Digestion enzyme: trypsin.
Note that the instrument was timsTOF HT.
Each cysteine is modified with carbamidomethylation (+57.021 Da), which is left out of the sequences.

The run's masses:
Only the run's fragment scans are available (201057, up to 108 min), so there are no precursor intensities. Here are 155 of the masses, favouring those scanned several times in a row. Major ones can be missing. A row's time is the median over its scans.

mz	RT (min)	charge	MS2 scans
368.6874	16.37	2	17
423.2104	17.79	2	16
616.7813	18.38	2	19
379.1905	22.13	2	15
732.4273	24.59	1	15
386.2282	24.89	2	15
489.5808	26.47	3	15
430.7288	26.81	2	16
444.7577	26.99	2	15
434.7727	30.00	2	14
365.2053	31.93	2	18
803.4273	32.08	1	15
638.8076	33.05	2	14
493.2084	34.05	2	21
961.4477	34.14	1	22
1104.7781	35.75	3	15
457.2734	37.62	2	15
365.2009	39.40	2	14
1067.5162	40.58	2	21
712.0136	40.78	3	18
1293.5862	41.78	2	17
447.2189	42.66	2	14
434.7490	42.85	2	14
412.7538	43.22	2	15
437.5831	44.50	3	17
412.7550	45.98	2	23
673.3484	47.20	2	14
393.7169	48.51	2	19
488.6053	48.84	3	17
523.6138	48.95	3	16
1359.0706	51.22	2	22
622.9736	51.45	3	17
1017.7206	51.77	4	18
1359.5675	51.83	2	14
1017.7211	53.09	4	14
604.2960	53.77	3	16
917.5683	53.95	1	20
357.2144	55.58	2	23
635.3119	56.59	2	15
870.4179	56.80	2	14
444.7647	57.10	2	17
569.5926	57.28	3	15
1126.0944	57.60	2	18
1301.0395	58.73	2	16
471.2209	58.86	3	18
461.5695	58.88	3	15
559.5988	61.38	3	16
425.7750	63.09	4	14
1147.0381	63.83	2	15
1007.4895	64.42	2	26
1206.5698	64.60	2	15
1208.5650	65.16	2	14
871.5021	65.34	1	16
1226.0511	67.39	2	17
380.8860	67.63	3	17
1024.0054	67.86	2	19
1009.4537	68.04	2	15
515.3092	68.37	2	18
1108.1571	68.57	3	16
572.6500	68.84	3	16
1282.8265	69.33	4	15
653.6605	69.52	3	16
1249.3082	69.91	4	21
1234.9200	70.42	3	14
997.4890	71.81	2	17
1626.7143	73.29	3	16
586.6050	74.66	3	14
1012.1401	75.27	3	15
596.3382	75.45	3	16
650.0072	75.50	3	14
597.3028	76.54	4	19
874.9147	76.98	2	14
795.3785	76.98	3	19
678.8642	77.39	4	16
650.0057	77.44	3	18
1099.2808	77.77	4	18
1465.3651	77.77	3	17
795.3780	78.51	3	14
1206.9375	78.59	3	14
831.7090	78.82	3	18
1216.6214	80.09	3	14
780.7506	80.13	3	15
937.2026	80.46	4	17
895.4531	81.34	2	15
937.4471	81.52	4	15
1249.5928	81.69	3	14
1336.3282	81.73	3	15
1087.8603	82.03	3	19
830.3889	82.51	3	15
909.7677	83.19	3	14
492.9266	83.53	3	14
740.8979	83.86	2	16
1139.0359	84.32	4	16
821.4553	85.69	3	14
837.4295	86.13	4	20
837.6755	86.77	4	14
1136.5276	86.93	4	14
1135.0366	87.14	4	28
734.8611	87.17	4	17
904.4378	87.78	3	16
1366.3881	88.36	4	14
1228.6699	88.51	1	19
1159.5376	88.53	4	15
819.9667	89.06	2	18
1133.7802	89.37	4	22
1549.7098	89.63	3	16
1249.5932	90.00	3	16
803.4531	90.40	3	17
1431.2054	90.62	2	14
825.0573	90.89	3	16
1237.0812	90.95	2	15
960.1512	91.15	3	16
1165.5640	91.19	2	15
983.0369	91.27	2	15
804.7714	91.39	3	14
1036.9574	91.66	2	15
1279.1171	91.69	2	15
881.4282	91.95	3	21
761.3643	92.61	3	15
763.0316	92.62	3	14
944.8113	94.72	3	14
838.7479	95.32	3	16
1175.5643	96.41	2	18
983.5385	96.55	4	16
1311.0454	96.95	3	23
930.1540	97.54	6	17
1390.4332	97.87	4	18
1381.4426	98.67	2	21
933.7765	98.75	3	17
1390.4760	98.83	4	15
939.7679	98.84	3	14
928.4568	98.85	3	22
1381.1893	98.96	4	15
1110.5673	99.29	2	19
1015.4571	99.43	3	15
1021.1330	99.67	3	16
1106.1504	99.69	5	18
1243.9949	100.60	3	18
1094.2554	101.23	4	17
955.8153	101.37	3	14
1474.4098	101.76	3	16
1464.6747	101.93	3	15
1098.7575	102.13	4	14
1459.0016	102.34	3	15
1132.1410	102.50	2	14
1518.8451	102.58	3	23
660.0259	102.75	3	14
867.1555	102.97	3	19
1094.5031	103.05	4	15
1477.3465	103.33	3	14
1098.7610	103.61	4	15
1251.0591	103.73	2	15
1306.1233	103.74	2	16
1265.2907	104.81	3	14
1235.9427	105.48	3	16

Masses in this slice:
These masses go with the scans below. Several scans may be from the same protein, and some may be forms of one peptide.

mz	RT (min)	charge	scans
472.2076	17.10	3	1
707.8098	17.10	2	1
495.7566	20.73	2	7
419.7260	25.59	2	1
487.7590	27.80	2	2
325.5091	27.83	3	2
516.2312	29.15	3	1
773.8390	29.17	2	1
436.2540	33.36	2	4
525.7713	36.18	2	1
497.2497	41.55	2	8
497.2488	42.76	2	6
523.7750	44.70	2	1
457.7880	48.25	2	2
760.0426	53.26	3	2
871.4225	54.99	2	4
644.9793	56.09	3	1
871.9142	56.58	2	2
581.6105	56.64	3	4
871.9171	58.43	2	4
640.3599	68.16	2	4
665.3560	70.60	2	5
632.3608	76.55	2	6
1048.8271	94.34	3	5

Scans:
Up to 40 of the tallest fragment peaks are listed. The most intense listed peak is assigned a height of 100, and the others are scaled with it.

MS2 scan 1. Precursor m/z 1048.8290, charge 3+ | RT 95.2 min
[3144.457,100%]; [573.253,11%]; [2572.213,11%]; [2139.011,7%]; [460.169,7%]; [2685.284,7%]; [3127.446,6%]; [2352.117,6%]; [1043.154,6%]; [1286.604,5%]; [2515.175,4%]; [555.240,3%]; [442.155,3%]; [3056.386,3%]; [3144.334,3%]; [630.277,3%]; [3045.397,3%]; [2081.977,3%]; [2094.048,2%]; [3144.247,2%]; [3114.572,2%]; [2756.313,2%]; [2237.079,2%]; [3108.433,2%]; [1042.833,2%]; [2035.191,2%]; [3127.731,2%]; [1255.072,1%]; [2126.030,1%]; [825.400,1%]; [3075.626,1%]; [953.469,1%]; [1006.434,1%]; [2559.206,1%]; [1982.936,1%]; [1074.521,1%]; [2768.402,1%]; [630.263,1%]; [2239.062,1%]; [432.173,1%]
Interpretation: GDDTAIGYNVGVMVDLTDDTTWGLTYHSK
How sure: 0.90
Annotated peaks: 432.17 = a5, 442.16 = b5-H2O, 460.17 = b5, 555.24 = b6-H2O, 573.25 = b6, 630.28 = b7, 1006.43 = b10, 1042.83 = precursor-H2O 3+, 1043.15 = precursor-NH3 3+, 1074.52 = y9-H2O, 1286.60 = y23 2+, 1982.94 = y17, 2081.98 = y18, 2139.01 = y19, 2352.12 = y21, 2515.18 = y22, 2572.21 = y23, 2685.28 = y24, 2756.31 = y25, 3144.46 = precursor

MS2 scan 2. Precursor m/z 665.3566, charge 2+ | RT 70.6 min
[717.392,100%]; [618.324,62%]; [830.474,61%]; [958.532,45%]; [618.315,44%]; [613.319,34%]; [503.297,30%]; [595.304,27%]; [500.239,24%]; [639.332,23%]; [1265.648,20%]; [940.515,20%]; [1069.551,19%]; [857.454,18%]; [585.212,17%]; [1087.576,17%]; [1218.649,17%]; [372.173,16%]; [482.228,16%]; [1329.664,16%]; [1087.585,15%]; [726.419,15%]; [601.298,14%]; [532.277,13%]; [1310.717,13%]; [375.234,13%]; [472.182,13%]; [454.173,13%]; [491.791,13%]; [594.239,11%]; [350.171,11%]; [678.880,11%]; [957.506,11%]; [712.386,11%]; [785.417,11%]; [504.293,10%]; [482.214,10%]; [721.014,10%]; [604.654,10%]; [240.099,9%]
Interpretation: ELEQLVDQLSR
How sure: 0.99
Annotated peaks: 372.17 = b3, 375.23 = y3, 482.23 = b4-H2O, 500.24 = b4, 503.30 = y4, 595.30 = b5-H2O, 601.30 = y5-NH3, 613.32 = b5, 618.32 = y5, 712.39 = b6, 717.39 = y6, 830.47 = y7, 940.52 = y8-H2O, 958.53 = y8, 1069.55 = y9-H2O, 1087.58 = y9

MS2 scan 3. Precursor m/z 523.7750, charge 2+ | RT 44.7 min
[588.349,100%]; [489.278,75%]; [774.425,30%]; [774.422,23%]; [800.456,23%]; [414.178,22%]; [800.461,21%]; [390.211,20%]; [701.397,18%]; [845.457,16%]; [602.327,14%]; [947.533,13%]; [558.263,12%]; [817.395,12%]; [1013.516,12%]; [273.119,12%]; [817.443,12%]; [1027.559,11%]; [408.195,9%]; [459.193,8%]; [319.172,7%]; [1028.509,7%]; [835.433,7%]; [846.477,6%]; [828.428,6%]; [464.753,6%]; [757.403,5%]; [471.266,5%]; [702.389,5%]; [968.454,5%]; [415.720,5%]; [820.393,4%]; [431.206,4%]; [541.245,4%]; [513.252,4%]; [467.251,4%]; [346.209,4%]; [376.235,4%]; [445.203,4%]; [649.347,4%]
Interpretation: SNAWVVAGSR
How sure: 0.99
Annotated peaks: 273.12 = b3, 319.17 = y3, 390.21 = y4, 431.21 = a4, 459.19 = b4, 471.27 = y5-H2O, 489.28 = y5, 541.25 = b5-NH3, 558.26 = b5, 588.35 = y6, 757.40 = y7-NH3, 774.43 = y7, 828.43 = y8-NH3, 845.46 = y8

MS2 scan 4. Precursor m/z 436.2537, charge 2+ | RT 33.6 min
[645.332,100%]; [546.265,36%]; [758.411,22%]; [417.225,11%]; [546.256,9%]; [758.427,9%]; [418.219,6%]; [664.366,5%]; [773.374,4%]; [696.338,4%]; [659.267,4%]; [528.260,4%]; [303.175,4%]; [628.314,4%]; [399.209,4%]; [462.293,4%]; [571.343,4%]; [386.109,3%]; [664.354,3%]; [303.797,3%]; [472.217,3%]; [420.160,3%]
Interpretation: LLVEQNR
How sure: 0.98
Annotated peaks: 399.21 = y3-H2O, 417.23 = y3, 528.26 = y4-H2O, 546.27 = y4, 628.31 = y5-NH3, 645.33 = y5, 758.41 = y6

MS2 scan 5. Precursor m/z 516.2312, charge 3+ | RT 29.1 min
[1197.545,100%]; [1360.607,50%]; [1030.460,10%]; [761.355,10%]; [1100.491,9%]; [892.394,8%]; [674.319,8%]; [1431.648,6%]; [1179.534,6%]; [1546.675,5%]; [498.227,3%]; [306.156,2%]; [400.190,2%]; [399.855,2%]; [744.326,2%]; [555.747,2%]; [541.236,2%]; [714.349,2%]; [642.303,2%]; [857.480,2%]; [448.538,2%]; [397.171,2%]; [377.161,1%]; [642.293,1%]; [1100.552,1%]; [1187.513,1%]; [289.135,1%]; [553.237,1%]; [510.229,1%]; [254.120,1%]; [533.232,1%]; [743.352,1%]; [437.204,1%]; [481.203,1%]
Interpretation: DAYPAHMSGGEQQR
How sure: 0.99
Annotated peaks: 306.16 = internal-PAH, 399.86 = y11 3+, 400.19 = y11 3+ iso1, 510.23 = precursor-H2O 3+, 674.32 = y6, 744.33 = y7-NH3, 761.36 = y7, 892.39 = y8, 1100.49 = y10, 1179.53 = y11-H2O, 1197.55 = y11, 1360.61 = y12, 1431.65 = y13, 1546.68 = precursor

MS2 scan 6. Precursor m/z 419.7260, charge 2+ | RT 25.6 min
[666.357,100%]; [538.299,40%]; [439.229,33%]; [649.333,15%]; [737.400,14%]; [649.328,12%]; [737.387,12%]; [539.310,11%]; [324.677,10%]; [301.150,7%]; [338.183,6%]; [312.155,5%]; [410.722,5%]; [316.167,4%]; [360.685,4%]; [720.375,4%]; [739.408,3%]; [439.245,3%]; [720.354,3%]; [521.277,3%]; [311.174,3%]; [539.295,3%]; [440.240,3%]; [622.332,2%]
Interpretation: TAQVTYR
How sure: 0.99
Annotated peaks: 301.15 = b3, 324.68 = y5-H2O 2+, 338.18 = y2, 360.69 = y6-NH3 2+, 410.72 = precursor-H2O 2+, 439.23 = y3, 521.28 = y4-NH3, 538.30 = y4, 649.33 = y5-NH3, 666.36 = y5, 720.38 = y6-NH3, 737.40 = y6

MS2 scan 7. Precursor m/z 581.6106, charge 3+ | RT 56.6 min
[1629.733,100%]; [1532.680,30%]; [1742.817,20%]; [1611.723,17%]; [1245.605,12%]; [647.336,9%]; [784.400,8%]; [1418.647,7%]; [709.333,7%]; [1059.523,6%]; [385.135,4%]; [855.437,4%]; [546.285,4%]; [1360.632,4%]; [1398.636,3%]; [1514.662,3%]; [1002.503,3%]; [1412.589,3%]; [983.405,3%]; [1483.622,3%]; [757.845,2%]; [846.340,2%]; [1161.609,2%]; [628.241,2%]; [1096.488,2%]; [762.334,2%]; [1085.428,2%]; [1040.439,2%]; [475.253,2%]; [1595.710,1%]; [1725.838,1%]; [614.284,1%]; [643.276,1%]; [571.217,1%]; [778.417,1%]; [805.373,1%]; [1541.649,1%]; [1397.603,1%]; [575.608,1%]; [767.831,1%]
Interpretation: LPN[+0.9840]GDWGFAHTAEQAK
How sure: 0.98
Annotated peaks: 385.14 = internal-PN[+0.9840]GD, 475.25 = y4, 546.29 = y5, 571.22 = internal-PN[+0.9840]GDW, 575.61 = precursor-H2O 3+, 628.24 = internal-PN[+0.9840]GDWG, 647.34 = y6, 709.33 = y13 2+, 757.85 = y14-H2O 2+, 784.40 = y7, 855.44 = y8, 1002.50 = y9, 1059.52 = y10, 1096.49 = b10, 1245.61 = y11, 1360.63 = y12, 1397.60 = b13, 1514.66 = y14-H2O, 1532.68 = y14, 1611.72 = y15-H2O, 1629.73 = y15, 1742.82 = precursor

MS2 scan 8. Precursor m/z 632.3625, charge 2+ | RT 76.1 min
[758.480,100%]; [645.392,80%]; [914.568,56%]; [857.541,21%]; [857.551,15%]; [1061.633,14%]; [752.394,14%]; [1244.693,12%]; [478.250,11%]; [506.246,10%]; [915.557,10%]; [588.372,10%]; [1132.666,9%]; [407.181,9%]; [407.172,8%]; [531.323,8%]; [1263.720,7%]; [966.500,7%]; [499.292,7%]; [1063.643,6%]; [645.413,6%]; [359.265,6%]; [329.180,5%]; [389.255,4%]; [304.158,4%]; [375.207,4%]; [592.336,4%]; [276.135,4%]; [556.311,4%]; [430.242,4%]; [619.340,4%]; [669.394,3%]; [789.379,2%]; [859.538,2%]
Interpretation: MAFGVIGTQIVK
How sure: 0.99
Annotated peaks: 276.14 = internal-AFG, 359.27 = y3, 407.17 = b4, 478.25 = a5, 506.25 = b5, 531.32 = y10 2+, 588.37 = y5, 645.39 = y6, 758.48 = y7, 857.54 = y8, 914.57 = y9, 1061.63 = y10, 1132.67 = y11, 1263.72 = precursor

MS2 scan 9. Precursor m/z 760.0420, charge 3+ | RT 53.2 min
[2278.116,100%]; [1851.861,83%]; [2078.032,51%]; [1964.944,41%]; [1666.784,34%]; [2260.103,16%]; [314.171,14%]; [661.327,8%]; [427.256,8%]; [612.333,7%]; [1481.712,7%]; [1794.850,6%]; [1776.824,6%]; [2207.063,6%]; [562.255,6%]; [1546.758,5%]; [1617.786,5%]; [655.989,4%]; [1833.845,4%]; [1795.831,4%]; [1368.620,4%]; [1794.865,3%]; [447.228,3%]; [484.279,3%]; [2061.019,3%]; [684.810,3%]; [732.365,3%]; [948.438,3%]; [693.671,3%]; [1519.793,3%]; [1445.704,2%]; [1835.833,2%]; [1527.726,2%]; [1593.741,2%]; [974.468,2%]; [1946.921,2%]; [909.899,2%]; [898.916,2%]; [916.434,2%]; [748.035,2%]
Interpretation: AELLGQGQLHGPEDTAVDSQGR
How sure: 0.99
Annotated peaks: 314.17 = b3, 427.26 = b4, 447.23 = y4, 484.28 = b5, 562.26 = y5, 612.33 = b6, 661.33 = y6, 684.81 = y13 2+, 732.37 = y7, 916.43 = b18 2+, 948.44 = y9, 974.47 = y19-NH3 2+, 1368.62 = y13, 1445.70 = b14, 1481.71 = y14, 1546.76 = b15, 1617.79 = b16, 1666.78 = y16, 1776.82 = y17-H2O, 1794.85 = y17, 1833.85 = y18-H2O, 1851.86 = y18, 1946.92 = y19-H2O, 1964.94 = y19, 2061.02 = y20-NH3, 2078.03 = y20, 2207.06 = y21, 2278.12 = precursor

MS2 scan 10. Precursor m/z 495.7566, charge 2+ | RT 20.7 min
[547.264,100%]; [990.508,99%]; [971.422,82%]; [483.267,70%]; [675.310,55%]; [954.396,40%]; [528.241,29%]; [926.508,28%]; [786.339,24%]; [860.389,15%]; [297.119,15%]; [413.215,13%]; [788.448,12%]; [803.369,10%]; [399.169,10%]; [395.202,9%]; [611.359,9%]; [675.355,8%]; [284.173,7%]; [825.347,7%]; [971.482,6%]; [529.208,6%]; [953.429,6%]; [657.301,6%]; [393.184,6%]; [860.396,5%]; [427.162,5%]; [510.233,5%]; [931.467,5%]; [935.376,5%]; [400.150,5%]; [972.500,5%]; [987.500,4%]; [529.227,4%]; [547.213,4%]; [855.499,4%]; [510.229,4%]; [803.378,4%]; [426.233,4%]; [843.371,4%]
Interpretation: SDLKPGAM[+15.9949]R
How sure: 0.95
Annotated peaks: 393.18 = y3, 426.23 = b4-H2O, 483.27 = y5-CH4SO, 547.26 = y5, 611.36 = y6-CH4SO, 675.36 = y6, 788.45 = y7, 990.51 = precursor

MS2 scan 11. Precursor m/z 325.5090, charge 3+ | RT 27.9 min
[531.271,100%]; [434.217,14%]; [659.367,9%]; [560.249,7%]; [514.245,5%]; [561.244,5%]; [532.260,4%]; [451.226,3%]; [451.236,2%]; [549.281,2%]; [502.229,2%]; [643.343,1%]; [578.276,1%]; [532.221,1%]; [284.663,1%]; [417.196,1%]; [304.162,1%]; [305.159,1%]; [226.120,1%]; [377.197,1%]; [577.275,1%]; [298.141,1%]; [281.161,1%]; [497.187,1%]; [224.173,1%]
Against scan 10, this peptide measures about 15.99 Da lighter. Moved by the same mass: scan 10's y3 to 377.20, y5 to 531.27, y6 to 659.37.
Interpretation: SDLKPGAMR
How sure: 0.99
Annotated peaks: 226.12 = internal-PGA, 298.14 = b3-H2O, 377.20 = y3, 417.20 = y4-NH3, 434.22 = y4, 514.25 = y5-NH3, 531.27 = y5, 659.37 = y6

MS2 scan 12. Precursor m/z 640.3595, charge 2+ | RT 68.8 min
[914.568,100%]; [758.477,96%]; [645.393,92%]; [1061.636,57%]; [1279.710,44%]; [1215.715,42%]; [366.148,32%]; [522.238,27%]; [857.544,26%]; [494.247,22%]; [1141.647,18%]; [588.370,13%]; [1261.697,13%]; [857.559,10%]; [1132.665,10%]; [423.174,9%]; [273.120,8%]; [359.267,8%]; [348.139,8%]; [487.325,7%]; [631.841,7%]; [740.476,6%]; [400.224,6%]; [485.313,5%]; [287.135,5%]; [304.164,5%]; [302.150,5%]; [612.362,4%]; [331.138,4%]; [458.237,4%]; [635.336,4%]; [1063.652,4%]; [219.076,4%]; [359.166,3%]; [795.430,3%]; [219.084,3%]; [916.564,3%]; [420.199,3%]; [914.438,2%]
Relative to scan 8, the neutral mass is about 15.99 Da heavier. The peaks in common include scan 8's y3, y5, y6, y7, y8, y9, y10 and y11. Moved by the same mass: scan 8's b4 to 423.17, b5 to 522.24.
Interpretation: M[+15.9949]AFGVIGTQIVK
How sure: 0.99
Annotated peaks: 219.08 = b2, 287.14 = internal-GTQ, 302.15 = b3-CH4SO, 304.16 = internal-FGV, 348.14 = b3-H2O, 359.27 = y3, 366.15 = b3, 423.17 = b4, 458.24 = b5-CH4SO, 487.33 = y4, 522.24 = b5, 588.37 = y5, 631.84 = precursor-NH3 2+, 645.39 = y6, 758.48 = y7, 857.54 = y8, 914.57 = y9, 1061.64 = y10, 1132.67 = y11, 1279.71 = precursor

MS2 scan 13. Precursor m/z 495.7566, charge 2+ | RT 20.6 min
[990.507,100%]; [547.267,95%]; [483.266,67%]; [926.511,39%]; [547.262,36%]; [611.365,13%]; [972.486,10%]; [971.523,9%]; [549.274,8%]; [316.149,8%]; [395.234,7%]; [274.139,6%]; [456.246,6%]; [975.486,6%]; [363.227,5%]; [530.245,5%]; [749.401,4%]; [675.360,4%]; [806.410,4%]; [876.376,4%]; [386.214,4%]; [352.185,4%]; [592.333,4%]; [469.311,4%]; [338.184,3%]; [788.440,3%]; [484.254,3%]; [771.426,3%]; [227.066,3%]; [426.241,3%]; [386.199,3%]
The same precursor as scan 10 and at about the same time. Shared peaks include scan 10's y5, y6 and y7.
Interpretation: SDLKPGAM[+15.9949]R
How sure: 0.90
Annotated peaks: 274.14 = y5 2+, 316.15 = b3, 338.18 = y6 2+, 386.21 = y7-NH3 2+, 426.24 = b4-H2O, 483.27 = y5-CH4SO, 530.25 = y5-NH3, 547.27 = y5, 611.37 = y6-CH4SO, 675.36 = y6, 771.43 = y7-NH3, 788.44 = y7, 990.51 = precursor

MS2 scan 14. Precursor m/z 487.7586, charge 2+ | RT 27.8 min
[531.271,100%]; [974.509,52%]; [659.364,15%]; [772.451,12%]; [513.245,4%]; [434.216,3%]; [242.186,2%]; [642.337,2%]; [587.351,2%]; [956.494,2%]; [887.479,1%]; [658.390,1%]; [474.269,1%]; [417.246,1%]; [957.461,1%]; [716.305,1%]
Same neutral mass as scan 11, in a different charge state and at about the same time. Recurring here: scan 11's y4, y5 and y6.
Interpretation: SDLKPGAMR
How sure: 0.99
Annotated peaks: 242.19 = internal-LK, 434.22 = y4, 531.27 = y5, 642.34 = y6-NH3, 659.36 = y6, 772.45 = y7, 887.48 = y8, 974.51 = precursor

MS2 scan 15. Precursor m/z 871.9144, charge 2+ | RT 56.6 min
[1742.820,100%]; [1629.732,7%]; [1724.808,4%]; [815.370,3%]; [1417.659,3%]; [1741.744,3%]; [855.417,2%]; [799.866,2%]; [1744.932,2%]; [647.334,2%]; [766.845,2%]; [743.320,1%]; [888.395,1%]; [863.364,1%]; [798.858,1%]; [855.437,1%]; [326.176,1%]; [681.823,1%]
The same neutral mass as scan 7, in a different charge state and at about the same time. Shared peaks include scan 7's y6, y8 and y15.
Interpretation: LPN[+0.9840]GDWGFAHTAEQAK
How sure: 0.90
Annotated peaks: 326.18 = b3, 647.33 = y6, 766.85 = y14 2+, 798.86 = b15 2+, 815.37 = y15 2+, 855.44 = y8, 888.40 = b8, 1417.66 = y13, 1629.73 = y15, 1742.82 = precursor

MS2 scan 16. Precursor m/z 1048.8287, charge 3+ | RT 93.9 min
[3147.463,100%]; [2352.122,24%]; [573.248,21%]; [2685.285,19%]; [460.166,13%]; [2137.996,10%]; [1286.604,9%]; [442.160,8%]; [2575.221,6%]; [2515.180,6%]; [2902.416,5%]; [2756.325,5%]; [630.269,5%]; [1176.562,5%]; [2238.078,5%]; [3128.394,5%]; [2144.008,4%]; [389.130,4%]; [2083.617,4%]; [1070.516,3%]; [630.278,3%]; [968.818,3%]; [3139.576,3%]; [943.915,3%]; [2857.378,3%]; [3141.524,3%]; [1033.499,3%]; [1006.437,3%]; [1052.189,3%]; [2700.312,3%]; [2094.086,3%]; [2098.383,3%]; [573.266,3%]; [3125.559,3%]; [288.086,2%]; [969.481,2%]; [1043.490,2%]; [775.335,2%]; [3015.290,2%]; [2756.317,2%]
The same precursor as scan 1. Shared peaks include scan 1's b6, b7, b10, y21, y22, y23 2+, y24 and y25.
Interpretation: GDDTAIGYNVGVMVDLTDDTTWGLTYHSK
How sure: 0.90
Annotated peaks: 288.09 = b3, 389.13 = b4, 442.16 = b5-H2O, 460.17 = b5, 573.25 = b6, 630.27 = b7, 775.34 = b8-H2O, 1006.44 = b10, 1176.56 = y21 2+, 1286.60 = y23 2+, 2238.08 = y20, 2352.12 = y21, 2515.18 = y22, 2685.29 = y24, 2756.33 = y25, 2857.38 = y26

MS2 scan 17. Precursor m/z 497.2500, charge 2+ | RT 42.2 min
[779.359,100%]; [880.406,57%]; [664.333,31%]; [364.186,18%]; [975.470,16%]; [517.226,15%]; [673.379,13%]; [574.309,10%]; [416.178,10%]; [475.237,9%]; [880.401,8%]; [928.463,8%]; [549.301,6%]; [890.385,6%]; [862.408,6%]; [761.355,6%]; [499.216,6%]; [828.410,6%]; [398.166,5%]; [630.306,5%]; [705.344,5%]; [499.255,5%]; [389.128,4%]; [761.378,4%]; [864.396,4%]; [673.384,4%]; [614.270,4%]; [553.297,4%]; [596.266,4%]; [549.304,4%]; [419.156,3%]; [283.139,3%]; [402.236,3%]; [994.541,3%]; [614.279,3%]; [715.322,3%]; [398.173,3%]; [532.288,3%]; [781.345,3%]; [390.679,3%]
Interpretation: LTDDGKPTF
How sure: 0.99
Annotated peaks: 364.19 = y3, 389.13 = internal-TDDG, 416.18 = internal-DDGK, 549.30 = y5, 630.31 = b6, 664.33 = y6, 779.36 = y7, 828.41 = b8, 880.41 = y8

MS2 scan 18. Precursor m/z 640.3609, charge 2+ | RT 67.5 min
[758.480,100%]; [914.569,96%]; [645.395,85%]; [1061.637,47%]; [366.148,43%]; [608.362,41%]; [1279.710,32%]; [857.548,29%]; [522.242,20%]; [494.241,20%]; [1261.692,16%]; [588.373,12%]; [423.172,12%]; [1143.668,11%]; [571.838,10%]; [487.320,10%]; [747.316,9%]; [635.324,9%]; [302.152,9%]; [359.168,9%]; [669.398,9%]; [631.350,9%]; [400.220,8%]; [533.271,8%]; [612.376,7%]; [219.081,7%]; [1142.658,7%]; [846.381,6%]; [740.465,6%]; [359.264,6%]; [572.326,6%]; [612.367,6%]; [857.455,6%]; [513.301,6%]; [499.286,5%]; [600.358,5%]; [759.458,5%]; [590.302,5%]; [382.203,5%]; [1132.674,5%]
The same precursor as scan 12. Shared peaks include that scan's y4, y5, y6, y7, y8, y9, y10 and y11.
Interpretation: M[+15.9949]AFGVIGTQIVK
How sure: 0.99
Annotated peaks: 219.08 = b2, 302.15 = b3-CH4SO, 359.26 = y3, 366.15 = b3, 400.22 = internal-IGTQ, 423.17 = b4, 487.32 = y4, 494.24 = a5, 522.24 = b5, 588.37 = y5, 608.36 = precursor-CH4SO 2+, 631.35 = precursor-H2O 2+, 635.32 = b6, 645.40 = y6, 740.47 = y7-H2O, 758.48 = y7, 857.46 = b9-CH4SO, 857.55 = y8, 914.57 = y9, 1061.64 = y10, 1132.67 = y11, 1279.71 = precursor

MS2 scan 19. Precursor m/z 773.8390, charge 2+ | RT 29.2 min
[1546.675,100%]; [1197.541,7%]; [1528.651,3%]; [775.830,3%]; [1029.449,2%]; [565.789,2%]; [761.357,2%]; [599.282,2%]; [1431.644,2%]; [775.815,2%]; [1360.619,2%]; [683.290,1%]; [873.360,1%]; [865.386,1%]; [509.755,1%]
The same neutral mass as scan 5, in a different charge state and at about the same time. Recurring here: that scan's y7, y11, y12 and y13.
Interpretation: DAYPAHMSGGEQQR
How sure: 0.90
Annotated peaks: 599.28 = y11 2+, 761.36 = y7, 873.36 = b8, 1029.45 = y9, 1197.54 = y11, 1360.62 = y12, 1431.64 = y13, 1546.68 = precursor

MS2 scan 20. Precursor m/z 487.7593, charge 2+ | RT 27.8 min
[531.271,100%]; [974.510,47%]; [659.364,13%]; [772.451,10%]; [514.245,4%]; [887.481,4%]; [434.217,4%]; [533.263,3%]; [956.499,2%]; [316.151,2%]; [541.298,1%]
Same neutral mass as scan 11, at another charge and at about the same time. Recurring here: that scan's y4, y5 and y6.
Interpretation: SDLKPGAMR
How sure: 0.99
Annotated peaks: 316.15 = b3, 434.22 = y4, 514.25 = y5-NH3, 531.27 = y5, 541.30 = b5, 659.36 = y6, 772.45 = y7, 887.48 = y8, 974.51 = precursor

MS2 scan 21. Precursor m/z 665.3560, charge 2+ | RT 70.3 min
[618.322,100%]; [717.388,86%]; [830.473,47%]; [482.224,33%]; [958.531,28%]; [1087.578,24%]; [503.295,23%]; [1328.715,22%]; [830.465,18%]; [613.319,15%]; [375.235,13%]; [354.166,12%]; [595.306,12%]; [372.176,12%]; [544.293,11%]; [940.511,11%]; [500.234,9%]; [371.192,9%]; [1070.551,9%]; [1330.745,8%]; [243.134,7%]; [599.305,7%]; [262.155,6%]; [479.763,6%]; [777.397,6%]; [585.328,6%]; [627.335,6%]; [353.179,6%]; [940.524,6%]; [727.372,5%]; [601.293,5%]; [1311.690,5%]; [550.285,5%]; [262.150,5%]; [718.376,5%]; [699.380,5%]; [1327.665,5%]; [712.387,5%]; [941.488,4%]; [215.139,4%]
The same precursor as scan 2 and at about the same time. The peaks in common include scan 2's b6, y3, y4, y5, y6, y7, y8 and y9.
Interpretation: ELEQLVDQLSR
How sure: 0.99
Annotated peaks: 215.14 = a2, 243.13 = b2, 262.15 = y2, 353.18 = internal-LEQ-H2O, 354.17 = b3-H2O, 371.19 = internal-LEQ, 372.18 = b3, 375.24 = y3, 482.22 = b4-H2O, 500.23 = b4, 503.30 = y4, 544.29 = y9 2+, 595.31 = b5-H2O, 601.29 = y5-NH3, 613.32 = b5, 618.32 = y5, 699.38 = y6-H2O, 712.39 = b6, 717.39 = y6, 830.47 = y7, 940.52 = y8-H2O, 958.53 = y8, 1070.55 = y9-NH3, 1087.58 = y9

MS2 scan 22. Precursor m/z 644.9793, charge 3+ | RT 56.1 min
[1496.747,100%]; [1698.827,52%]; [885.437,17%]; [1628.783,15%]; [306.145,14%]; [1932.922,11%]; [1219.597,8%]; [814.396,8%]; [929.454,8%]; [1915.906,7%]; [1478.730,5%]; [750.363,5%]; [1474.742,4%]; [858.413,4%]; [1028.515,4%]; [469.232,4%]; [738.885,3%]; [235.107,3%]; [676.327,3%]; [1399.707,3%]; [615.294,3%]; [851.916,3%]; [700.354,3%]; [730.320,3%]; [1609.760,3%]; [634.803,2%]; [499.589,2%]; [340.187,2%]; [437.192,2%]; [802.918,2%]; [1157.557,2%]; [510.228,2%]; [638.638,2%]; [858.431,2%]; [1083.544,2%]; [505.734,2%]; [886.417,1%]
Interpretation: YAAMPIEEVAKDEHAMK
How sure: 0.99
Annotated peaks: 235.11 = b2, 306.15 = b3, 340.19 = internal-PIE, 437.19 = b4, 469.23 = y4-NH3, 615.29 = y5, 634.80 = y11-H2O 2+, 700.35 = y12 2+, 730.32 = y6, 814.40 = y14 2+, 858.41 = y7, 885.44 = y16 2+, 929.45 = y8, 1028.52 = y9, 1157.56 = y10, 1399.71 = y12, 1478.73 = y13-H2O, 1496.75 = y13, 1609.76 = y14-H2O, 1698.83 = y15, 1932.92 = precursor

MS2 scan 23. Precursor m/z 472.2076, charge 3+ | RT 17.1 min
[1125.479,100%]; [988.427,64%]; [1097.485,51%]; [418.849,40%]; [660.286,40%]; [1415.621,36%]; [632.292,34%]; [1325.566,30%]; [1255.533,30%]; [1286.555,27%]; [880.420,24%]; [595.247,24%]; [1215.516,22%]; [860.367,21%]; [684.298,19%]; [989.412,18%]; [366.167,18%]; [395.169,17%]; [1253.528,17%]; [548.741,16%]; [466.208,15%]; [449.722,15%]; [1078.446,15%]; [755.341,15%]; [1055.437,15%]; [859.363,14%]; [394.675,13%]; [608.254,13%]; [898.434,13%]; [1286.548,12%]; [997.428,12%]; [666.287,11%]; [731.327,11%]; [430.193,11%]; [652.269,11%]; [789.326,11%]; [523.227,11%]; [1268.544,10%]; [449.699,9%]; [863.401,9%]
Interpretation: GAAHGEHAGAEHEAA
How sure: 0.99
Annotated peaks: 366.17 = b8 2+, 394.68 = b9 2+, 395.17 = internal-AHGE, 430.19 = b10 2+, 466.21 = precursor-H2O 3+, 523.23 = b6, 608.25 = y12 2+, 632.29 = a7, 660.29 = b7, 666.29 = y7-H2O, 684.30 = y7, 731.33 = b8, 755.34 = y8, 859.36 = b10, 988.43 = b11, 1078.45 = y11, 1097.49 = a12, 1125.48 = b12, 1215.52 = y12, 1268.54 = y13-H2O, 1286.55 = y13, 1325.57 = b14

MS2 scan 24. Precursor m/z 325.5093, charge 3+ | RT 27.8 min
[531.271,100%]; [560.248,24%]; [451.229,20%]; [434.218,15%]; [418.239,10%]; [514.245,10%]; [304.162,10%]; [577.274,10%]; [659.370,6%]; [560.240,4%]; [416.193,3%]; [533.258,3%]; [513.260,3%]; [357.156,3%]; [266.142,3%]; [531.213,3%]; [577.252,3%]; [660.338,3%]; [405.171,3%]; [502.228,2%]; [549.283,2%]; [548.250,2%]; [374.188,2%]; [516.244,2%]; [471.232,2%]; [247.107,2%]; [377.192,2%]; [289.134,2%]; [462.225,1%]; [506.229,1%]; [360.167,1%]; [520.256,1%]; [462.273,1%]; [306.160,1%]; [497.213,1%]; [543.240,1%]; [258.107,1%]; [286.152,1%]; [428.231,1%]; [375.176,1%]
Same precursor as scan 11 and at about the same time. Shared peaks include scan 11's y3, y4, y5 and y6.
Interpretation: SDLKPGAMR
How sure: 0.99
Annotated peaks: 266.14 = y5 2+, 289.13 = y2-NH3, 306.16 = y2, 360.17 = y3-NH3, 377.19 = y3, 434.22 = y4, 514.25 = y5-NH3, 531.27 = y5, 659.37 = y6

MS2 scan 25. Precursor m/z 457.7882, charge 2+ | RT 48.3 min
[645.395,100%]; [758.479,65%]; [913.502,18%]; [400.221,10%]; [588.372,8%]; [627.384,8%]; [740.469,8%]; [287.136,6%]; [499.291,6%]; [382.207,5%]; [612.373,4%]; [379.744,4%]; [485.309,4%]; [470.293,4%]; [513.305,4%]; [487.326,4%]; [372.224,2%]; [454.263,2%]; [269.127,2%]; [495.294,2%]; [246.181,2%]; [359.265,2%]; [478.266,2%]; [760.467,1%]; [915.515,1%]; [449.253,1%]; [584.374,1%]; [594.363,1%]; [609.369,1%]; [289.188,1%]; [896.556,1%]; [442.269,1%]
Compared with scan 8, the neutral mass is about 349.15 Da lighter. Shared peaks include that scan's y3, y5, y6 and y7.
Interpretation: GVIGTQIVK
How sure: 0.99
Annotated peaks: 246.18 = y2, 269.13 = internal-GTQ-H2O, 287.14 = internal-GTQ, 359.27 = y3, 379.74 = y7 2+, 400.22 = internal-IGTQ, 442.27 = internal-TQIV, 470.29 = y4-NH3, 487.33 = y4, 588.37 = y5, 627.38 = y6-H2O, 645.40 = y6, 740.47 = y7-H2O, 758.48 = y7

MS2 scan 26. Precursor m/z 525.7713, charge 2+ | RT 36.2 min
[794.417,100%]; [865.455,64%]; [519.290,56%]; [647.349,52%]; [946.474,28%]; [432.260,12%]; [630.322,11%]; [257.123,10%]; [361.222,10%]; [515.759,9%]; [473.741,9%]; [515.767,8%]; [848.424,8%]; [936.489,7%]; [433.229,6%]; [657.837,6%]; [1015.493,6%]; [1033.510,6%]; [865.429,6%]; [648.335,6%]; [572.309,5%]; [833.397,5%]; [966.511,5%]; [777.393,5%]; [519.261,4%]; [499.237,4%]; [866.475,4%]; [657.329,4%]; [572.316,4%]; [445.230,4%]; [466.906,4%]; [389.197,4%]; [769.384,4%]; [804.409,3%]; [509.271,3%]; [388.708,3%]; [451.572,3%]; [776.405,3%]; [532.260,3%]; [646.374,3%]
Interpretation: NAAFQSAVSR
How sure: 0.99
Annotated peaks: 257.12 = b3, 361.22 = y3, 388.71 = y7-H2O 2+, 389.20 = y7-NH3 2+, 432.26 = y4, 433.23 = y8 2+, 519.29 = y5, 532.26 = b5, 630.32 = y6-NH3, 647.35 = y6, 776.41 = y7-H2O, 777.39 = y7-NH3, 794.42 = y7, 848.42 = y8-NH3, 865.46 = y8, 936.49 = y9

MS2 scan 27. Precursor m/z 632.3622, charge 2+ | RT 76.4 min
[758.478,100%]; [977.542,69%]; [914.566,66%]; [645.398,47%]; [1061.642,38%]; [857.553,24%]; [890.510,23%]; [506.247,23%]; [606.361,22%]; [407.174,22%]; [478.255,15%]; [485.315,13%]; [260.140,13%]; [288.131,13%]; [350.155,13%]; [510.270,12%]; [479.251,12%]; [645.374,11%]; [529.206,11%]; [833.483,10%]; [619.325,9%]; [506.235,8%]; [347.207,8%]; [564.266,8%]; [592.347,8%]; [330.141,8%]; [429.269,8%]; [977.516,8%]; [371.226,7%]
Same precursor as scan 8 and at about the same time. The peaks in common include scan 8's b4, b5, y6, y7, y8, y9 and y10.
Interpretation: MAFGVIGTQIVK
How sure: 0.90
Annotated peaks: 350.16 = b3, 371.23 = y7-NH3 2+, 407.17 = b4, 429.27 = y8 2+, 506.25 = b5, 619.33 = b6, 645.40 = y6, 758.48 = y7, 857.55 = y8, 914.57 = y9, 1061.64 = y10

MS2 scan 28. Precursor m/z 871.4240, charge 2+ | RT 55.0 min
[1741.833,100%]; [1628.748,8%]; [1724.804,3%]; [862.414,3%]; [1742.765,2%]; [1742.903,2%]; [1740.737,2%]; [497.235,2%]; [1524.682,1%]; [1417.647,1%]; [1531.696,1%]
Interpretation: LPNGDWGFAHTAEQAK
How sure: 0.90
Annotated peaks: 497.24 = b5, 862.41 = precursor-H2O 2+, 1417.65 = y13, 1524.68 = b14, 1531.70 = y14, 1628.75 = y15, 1741.83 = precursor

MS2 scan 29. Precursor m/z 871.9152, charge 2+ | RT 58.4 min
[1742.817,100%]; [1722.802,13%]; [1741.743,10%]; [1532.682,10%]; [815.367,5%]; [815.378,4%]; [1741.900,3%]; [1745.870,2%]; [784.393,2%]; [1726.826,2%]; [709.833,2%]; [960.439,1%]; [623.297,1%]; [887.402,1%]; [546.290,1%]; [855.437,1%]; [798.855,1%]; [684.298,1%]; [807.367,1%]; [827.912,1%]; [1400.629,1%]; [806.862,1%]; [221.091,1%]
The same precursor as scan 15, but 2 min later. The peaks in common include scan 15's b15 2+, y8 and y15 2+.
Interpretation: LPN[+0.9840]GDWGFAHTAEQAK
How sure: 0.85
Annotated peaks: 546.29 = y5, 623.30 = y11 2+, 684.30 = b6, 784.39 = y7, 798.86 = b15 2+, 806.86 = y15-NH3 2+, 807.37 = y15-NH3 2+ iso1, 815.37 = y15 2+, 855.44 = y8, 1400.63 = y13-NH3, 1532.68 = y14, 1742.82 = precursor

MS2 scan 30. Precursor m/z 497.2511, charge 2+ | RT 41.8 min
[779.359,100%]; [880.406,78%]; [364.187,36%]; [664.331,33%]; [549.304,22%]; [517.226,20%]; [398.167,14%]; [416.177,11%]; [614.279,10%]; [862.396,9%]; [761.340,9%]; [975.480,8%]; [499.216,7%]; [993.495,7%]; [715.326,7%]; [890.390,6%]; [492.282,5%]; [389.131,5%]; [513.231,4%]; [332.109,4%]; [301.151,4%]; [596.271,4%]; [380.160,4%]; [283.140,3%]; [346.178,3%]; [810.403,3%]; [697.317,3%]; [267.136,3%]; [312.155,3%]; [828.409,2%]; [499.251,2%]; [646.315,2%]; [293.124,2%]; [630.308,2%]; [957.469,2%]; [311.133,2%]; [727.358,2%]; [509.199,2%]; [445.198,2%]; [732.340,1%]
Same precursor as scan 17 and at about the same time. Shared peaks include that scan's b6, b8, y3, y5, y6, y7 and y8.
Interpretation: LTDDGKPTF
How sure: 0.99
Annotated peaks: 267.14 = y2, 301.15 = internal-DGK, 312.16 = b3-H2O, 332.11 = internal-TDD, 346.18 = y3-H2O, 364.19 = y3, 389.13 = internal-TDDG, 416.18 = internal-DDGK, 445.20 = b4, 492.28 = y4, 549.30 = y5, 630.31 = b6, 646.32 = y6-H2O, 664.33 = y6, 727.36 = b7, 761.34 = y7-H2O, 779.36 = y7, 810.40 = b8-H2O, 828.41 = b8, 862.40 = y8-H2O, 880.41 = y8, 993.50 = precursor

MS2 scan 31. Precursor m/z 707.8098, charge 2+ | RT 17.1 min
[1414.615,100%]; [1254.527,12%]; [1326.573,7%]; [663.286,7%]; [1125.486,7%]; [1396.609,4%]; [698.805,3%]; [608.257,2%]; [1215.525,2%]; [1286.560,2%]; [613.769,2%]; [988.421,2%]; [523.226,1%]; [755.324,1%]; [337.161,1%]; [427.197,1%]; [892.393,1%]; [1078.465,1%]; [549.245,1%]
The same neutral mass as scan 23, at another charge and at about the same time. The peaks in common include that scan's b6, b11, b12, y8, y11, y12, y12 2+ and y13.
Interpretation: GAAHGEHAGAEHEAA
How sure: 0.99
Annotated peaks: 337.16 = b4, 427.20 = y4, 523.23 = b6, 608.26 = y12 2+, 663.29 = b14 2+, 698.81 = precursor-H2O 2+, 755.32 = y8, 892.39 = y9, 988.42 = b11, 1078.47 = y11, 1125.49 = b12, 1215.53 = y12, 1254.53 = b13, 1286.56 = y13, 1414.62 = precursor

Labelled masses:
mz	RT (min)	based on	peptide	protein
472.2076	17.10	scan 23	GAAHGEHAGAEHEAA	-
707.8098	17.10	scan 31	GAAHGEHAGAEHEAA	-
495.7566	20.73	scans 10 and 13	SDLKPGAM[+15.9949]R	-
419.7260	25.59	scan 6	TAQVTYR	-
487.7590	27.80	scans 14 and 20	SDLKPGAMR	-
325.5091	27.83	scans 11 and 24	SDLKPGAMR	-
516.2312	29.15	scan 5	DAYPAHMSGGEQQR	-
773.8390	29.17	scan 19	DAYPAHMSGGEQQR	-
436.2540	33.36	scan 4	LLVEQNR	-
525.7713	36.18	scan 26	NAAFQSAVSR	-
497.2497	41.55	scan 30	LTDDGKPTF	Virion protein (A0A6M4BD22)
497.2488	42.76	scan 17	LTDDGKPTF	Virion protein (A0A6M4BD22)
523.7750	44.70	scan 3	SNAWVVAGSR	-
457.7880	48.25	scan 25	GVIGTQIVK	Virion protein (A0A6M4BD22)
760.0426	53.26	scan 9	AELLGQGQLHGPEDTAVDSQGR	-
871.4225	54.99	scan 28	LPNGDWGFAHTAEQAK	-
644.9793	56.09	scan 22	YAAMPIEEVAKDEHAMK	-
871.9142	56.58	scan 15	LPN[+0.9840]GDWGFAHTAEQAK	-
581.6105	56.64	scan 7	LPN[+0.9840]GDWGFAHTAEQAK	-
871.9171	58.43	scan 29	LPN[+0.9840]GDWGFAHTAEQAK	-
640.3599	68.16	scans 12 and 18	M[+15.9949]AFGVIGTQIVK	Virion protein (A0A6M4BD22)
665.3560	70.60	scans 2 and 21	ELEQLVDQLSR	-
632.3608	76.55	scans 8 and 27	MAFGVIGTQIVK	Virion protein (A0A6M4BD22)
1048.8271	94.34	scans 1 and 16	GDDTAIGYNVGVMVDLTDDTTWGLTYHSK	-

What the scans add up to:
- Scans 8, 12, 17, 18, 25, 27 and 30: 3 peptides of Virion protein (A0A6M4BD22, Pseudomonas phage Epa15). These scans cover residues 1-12 and 115-123 of its 123 residues.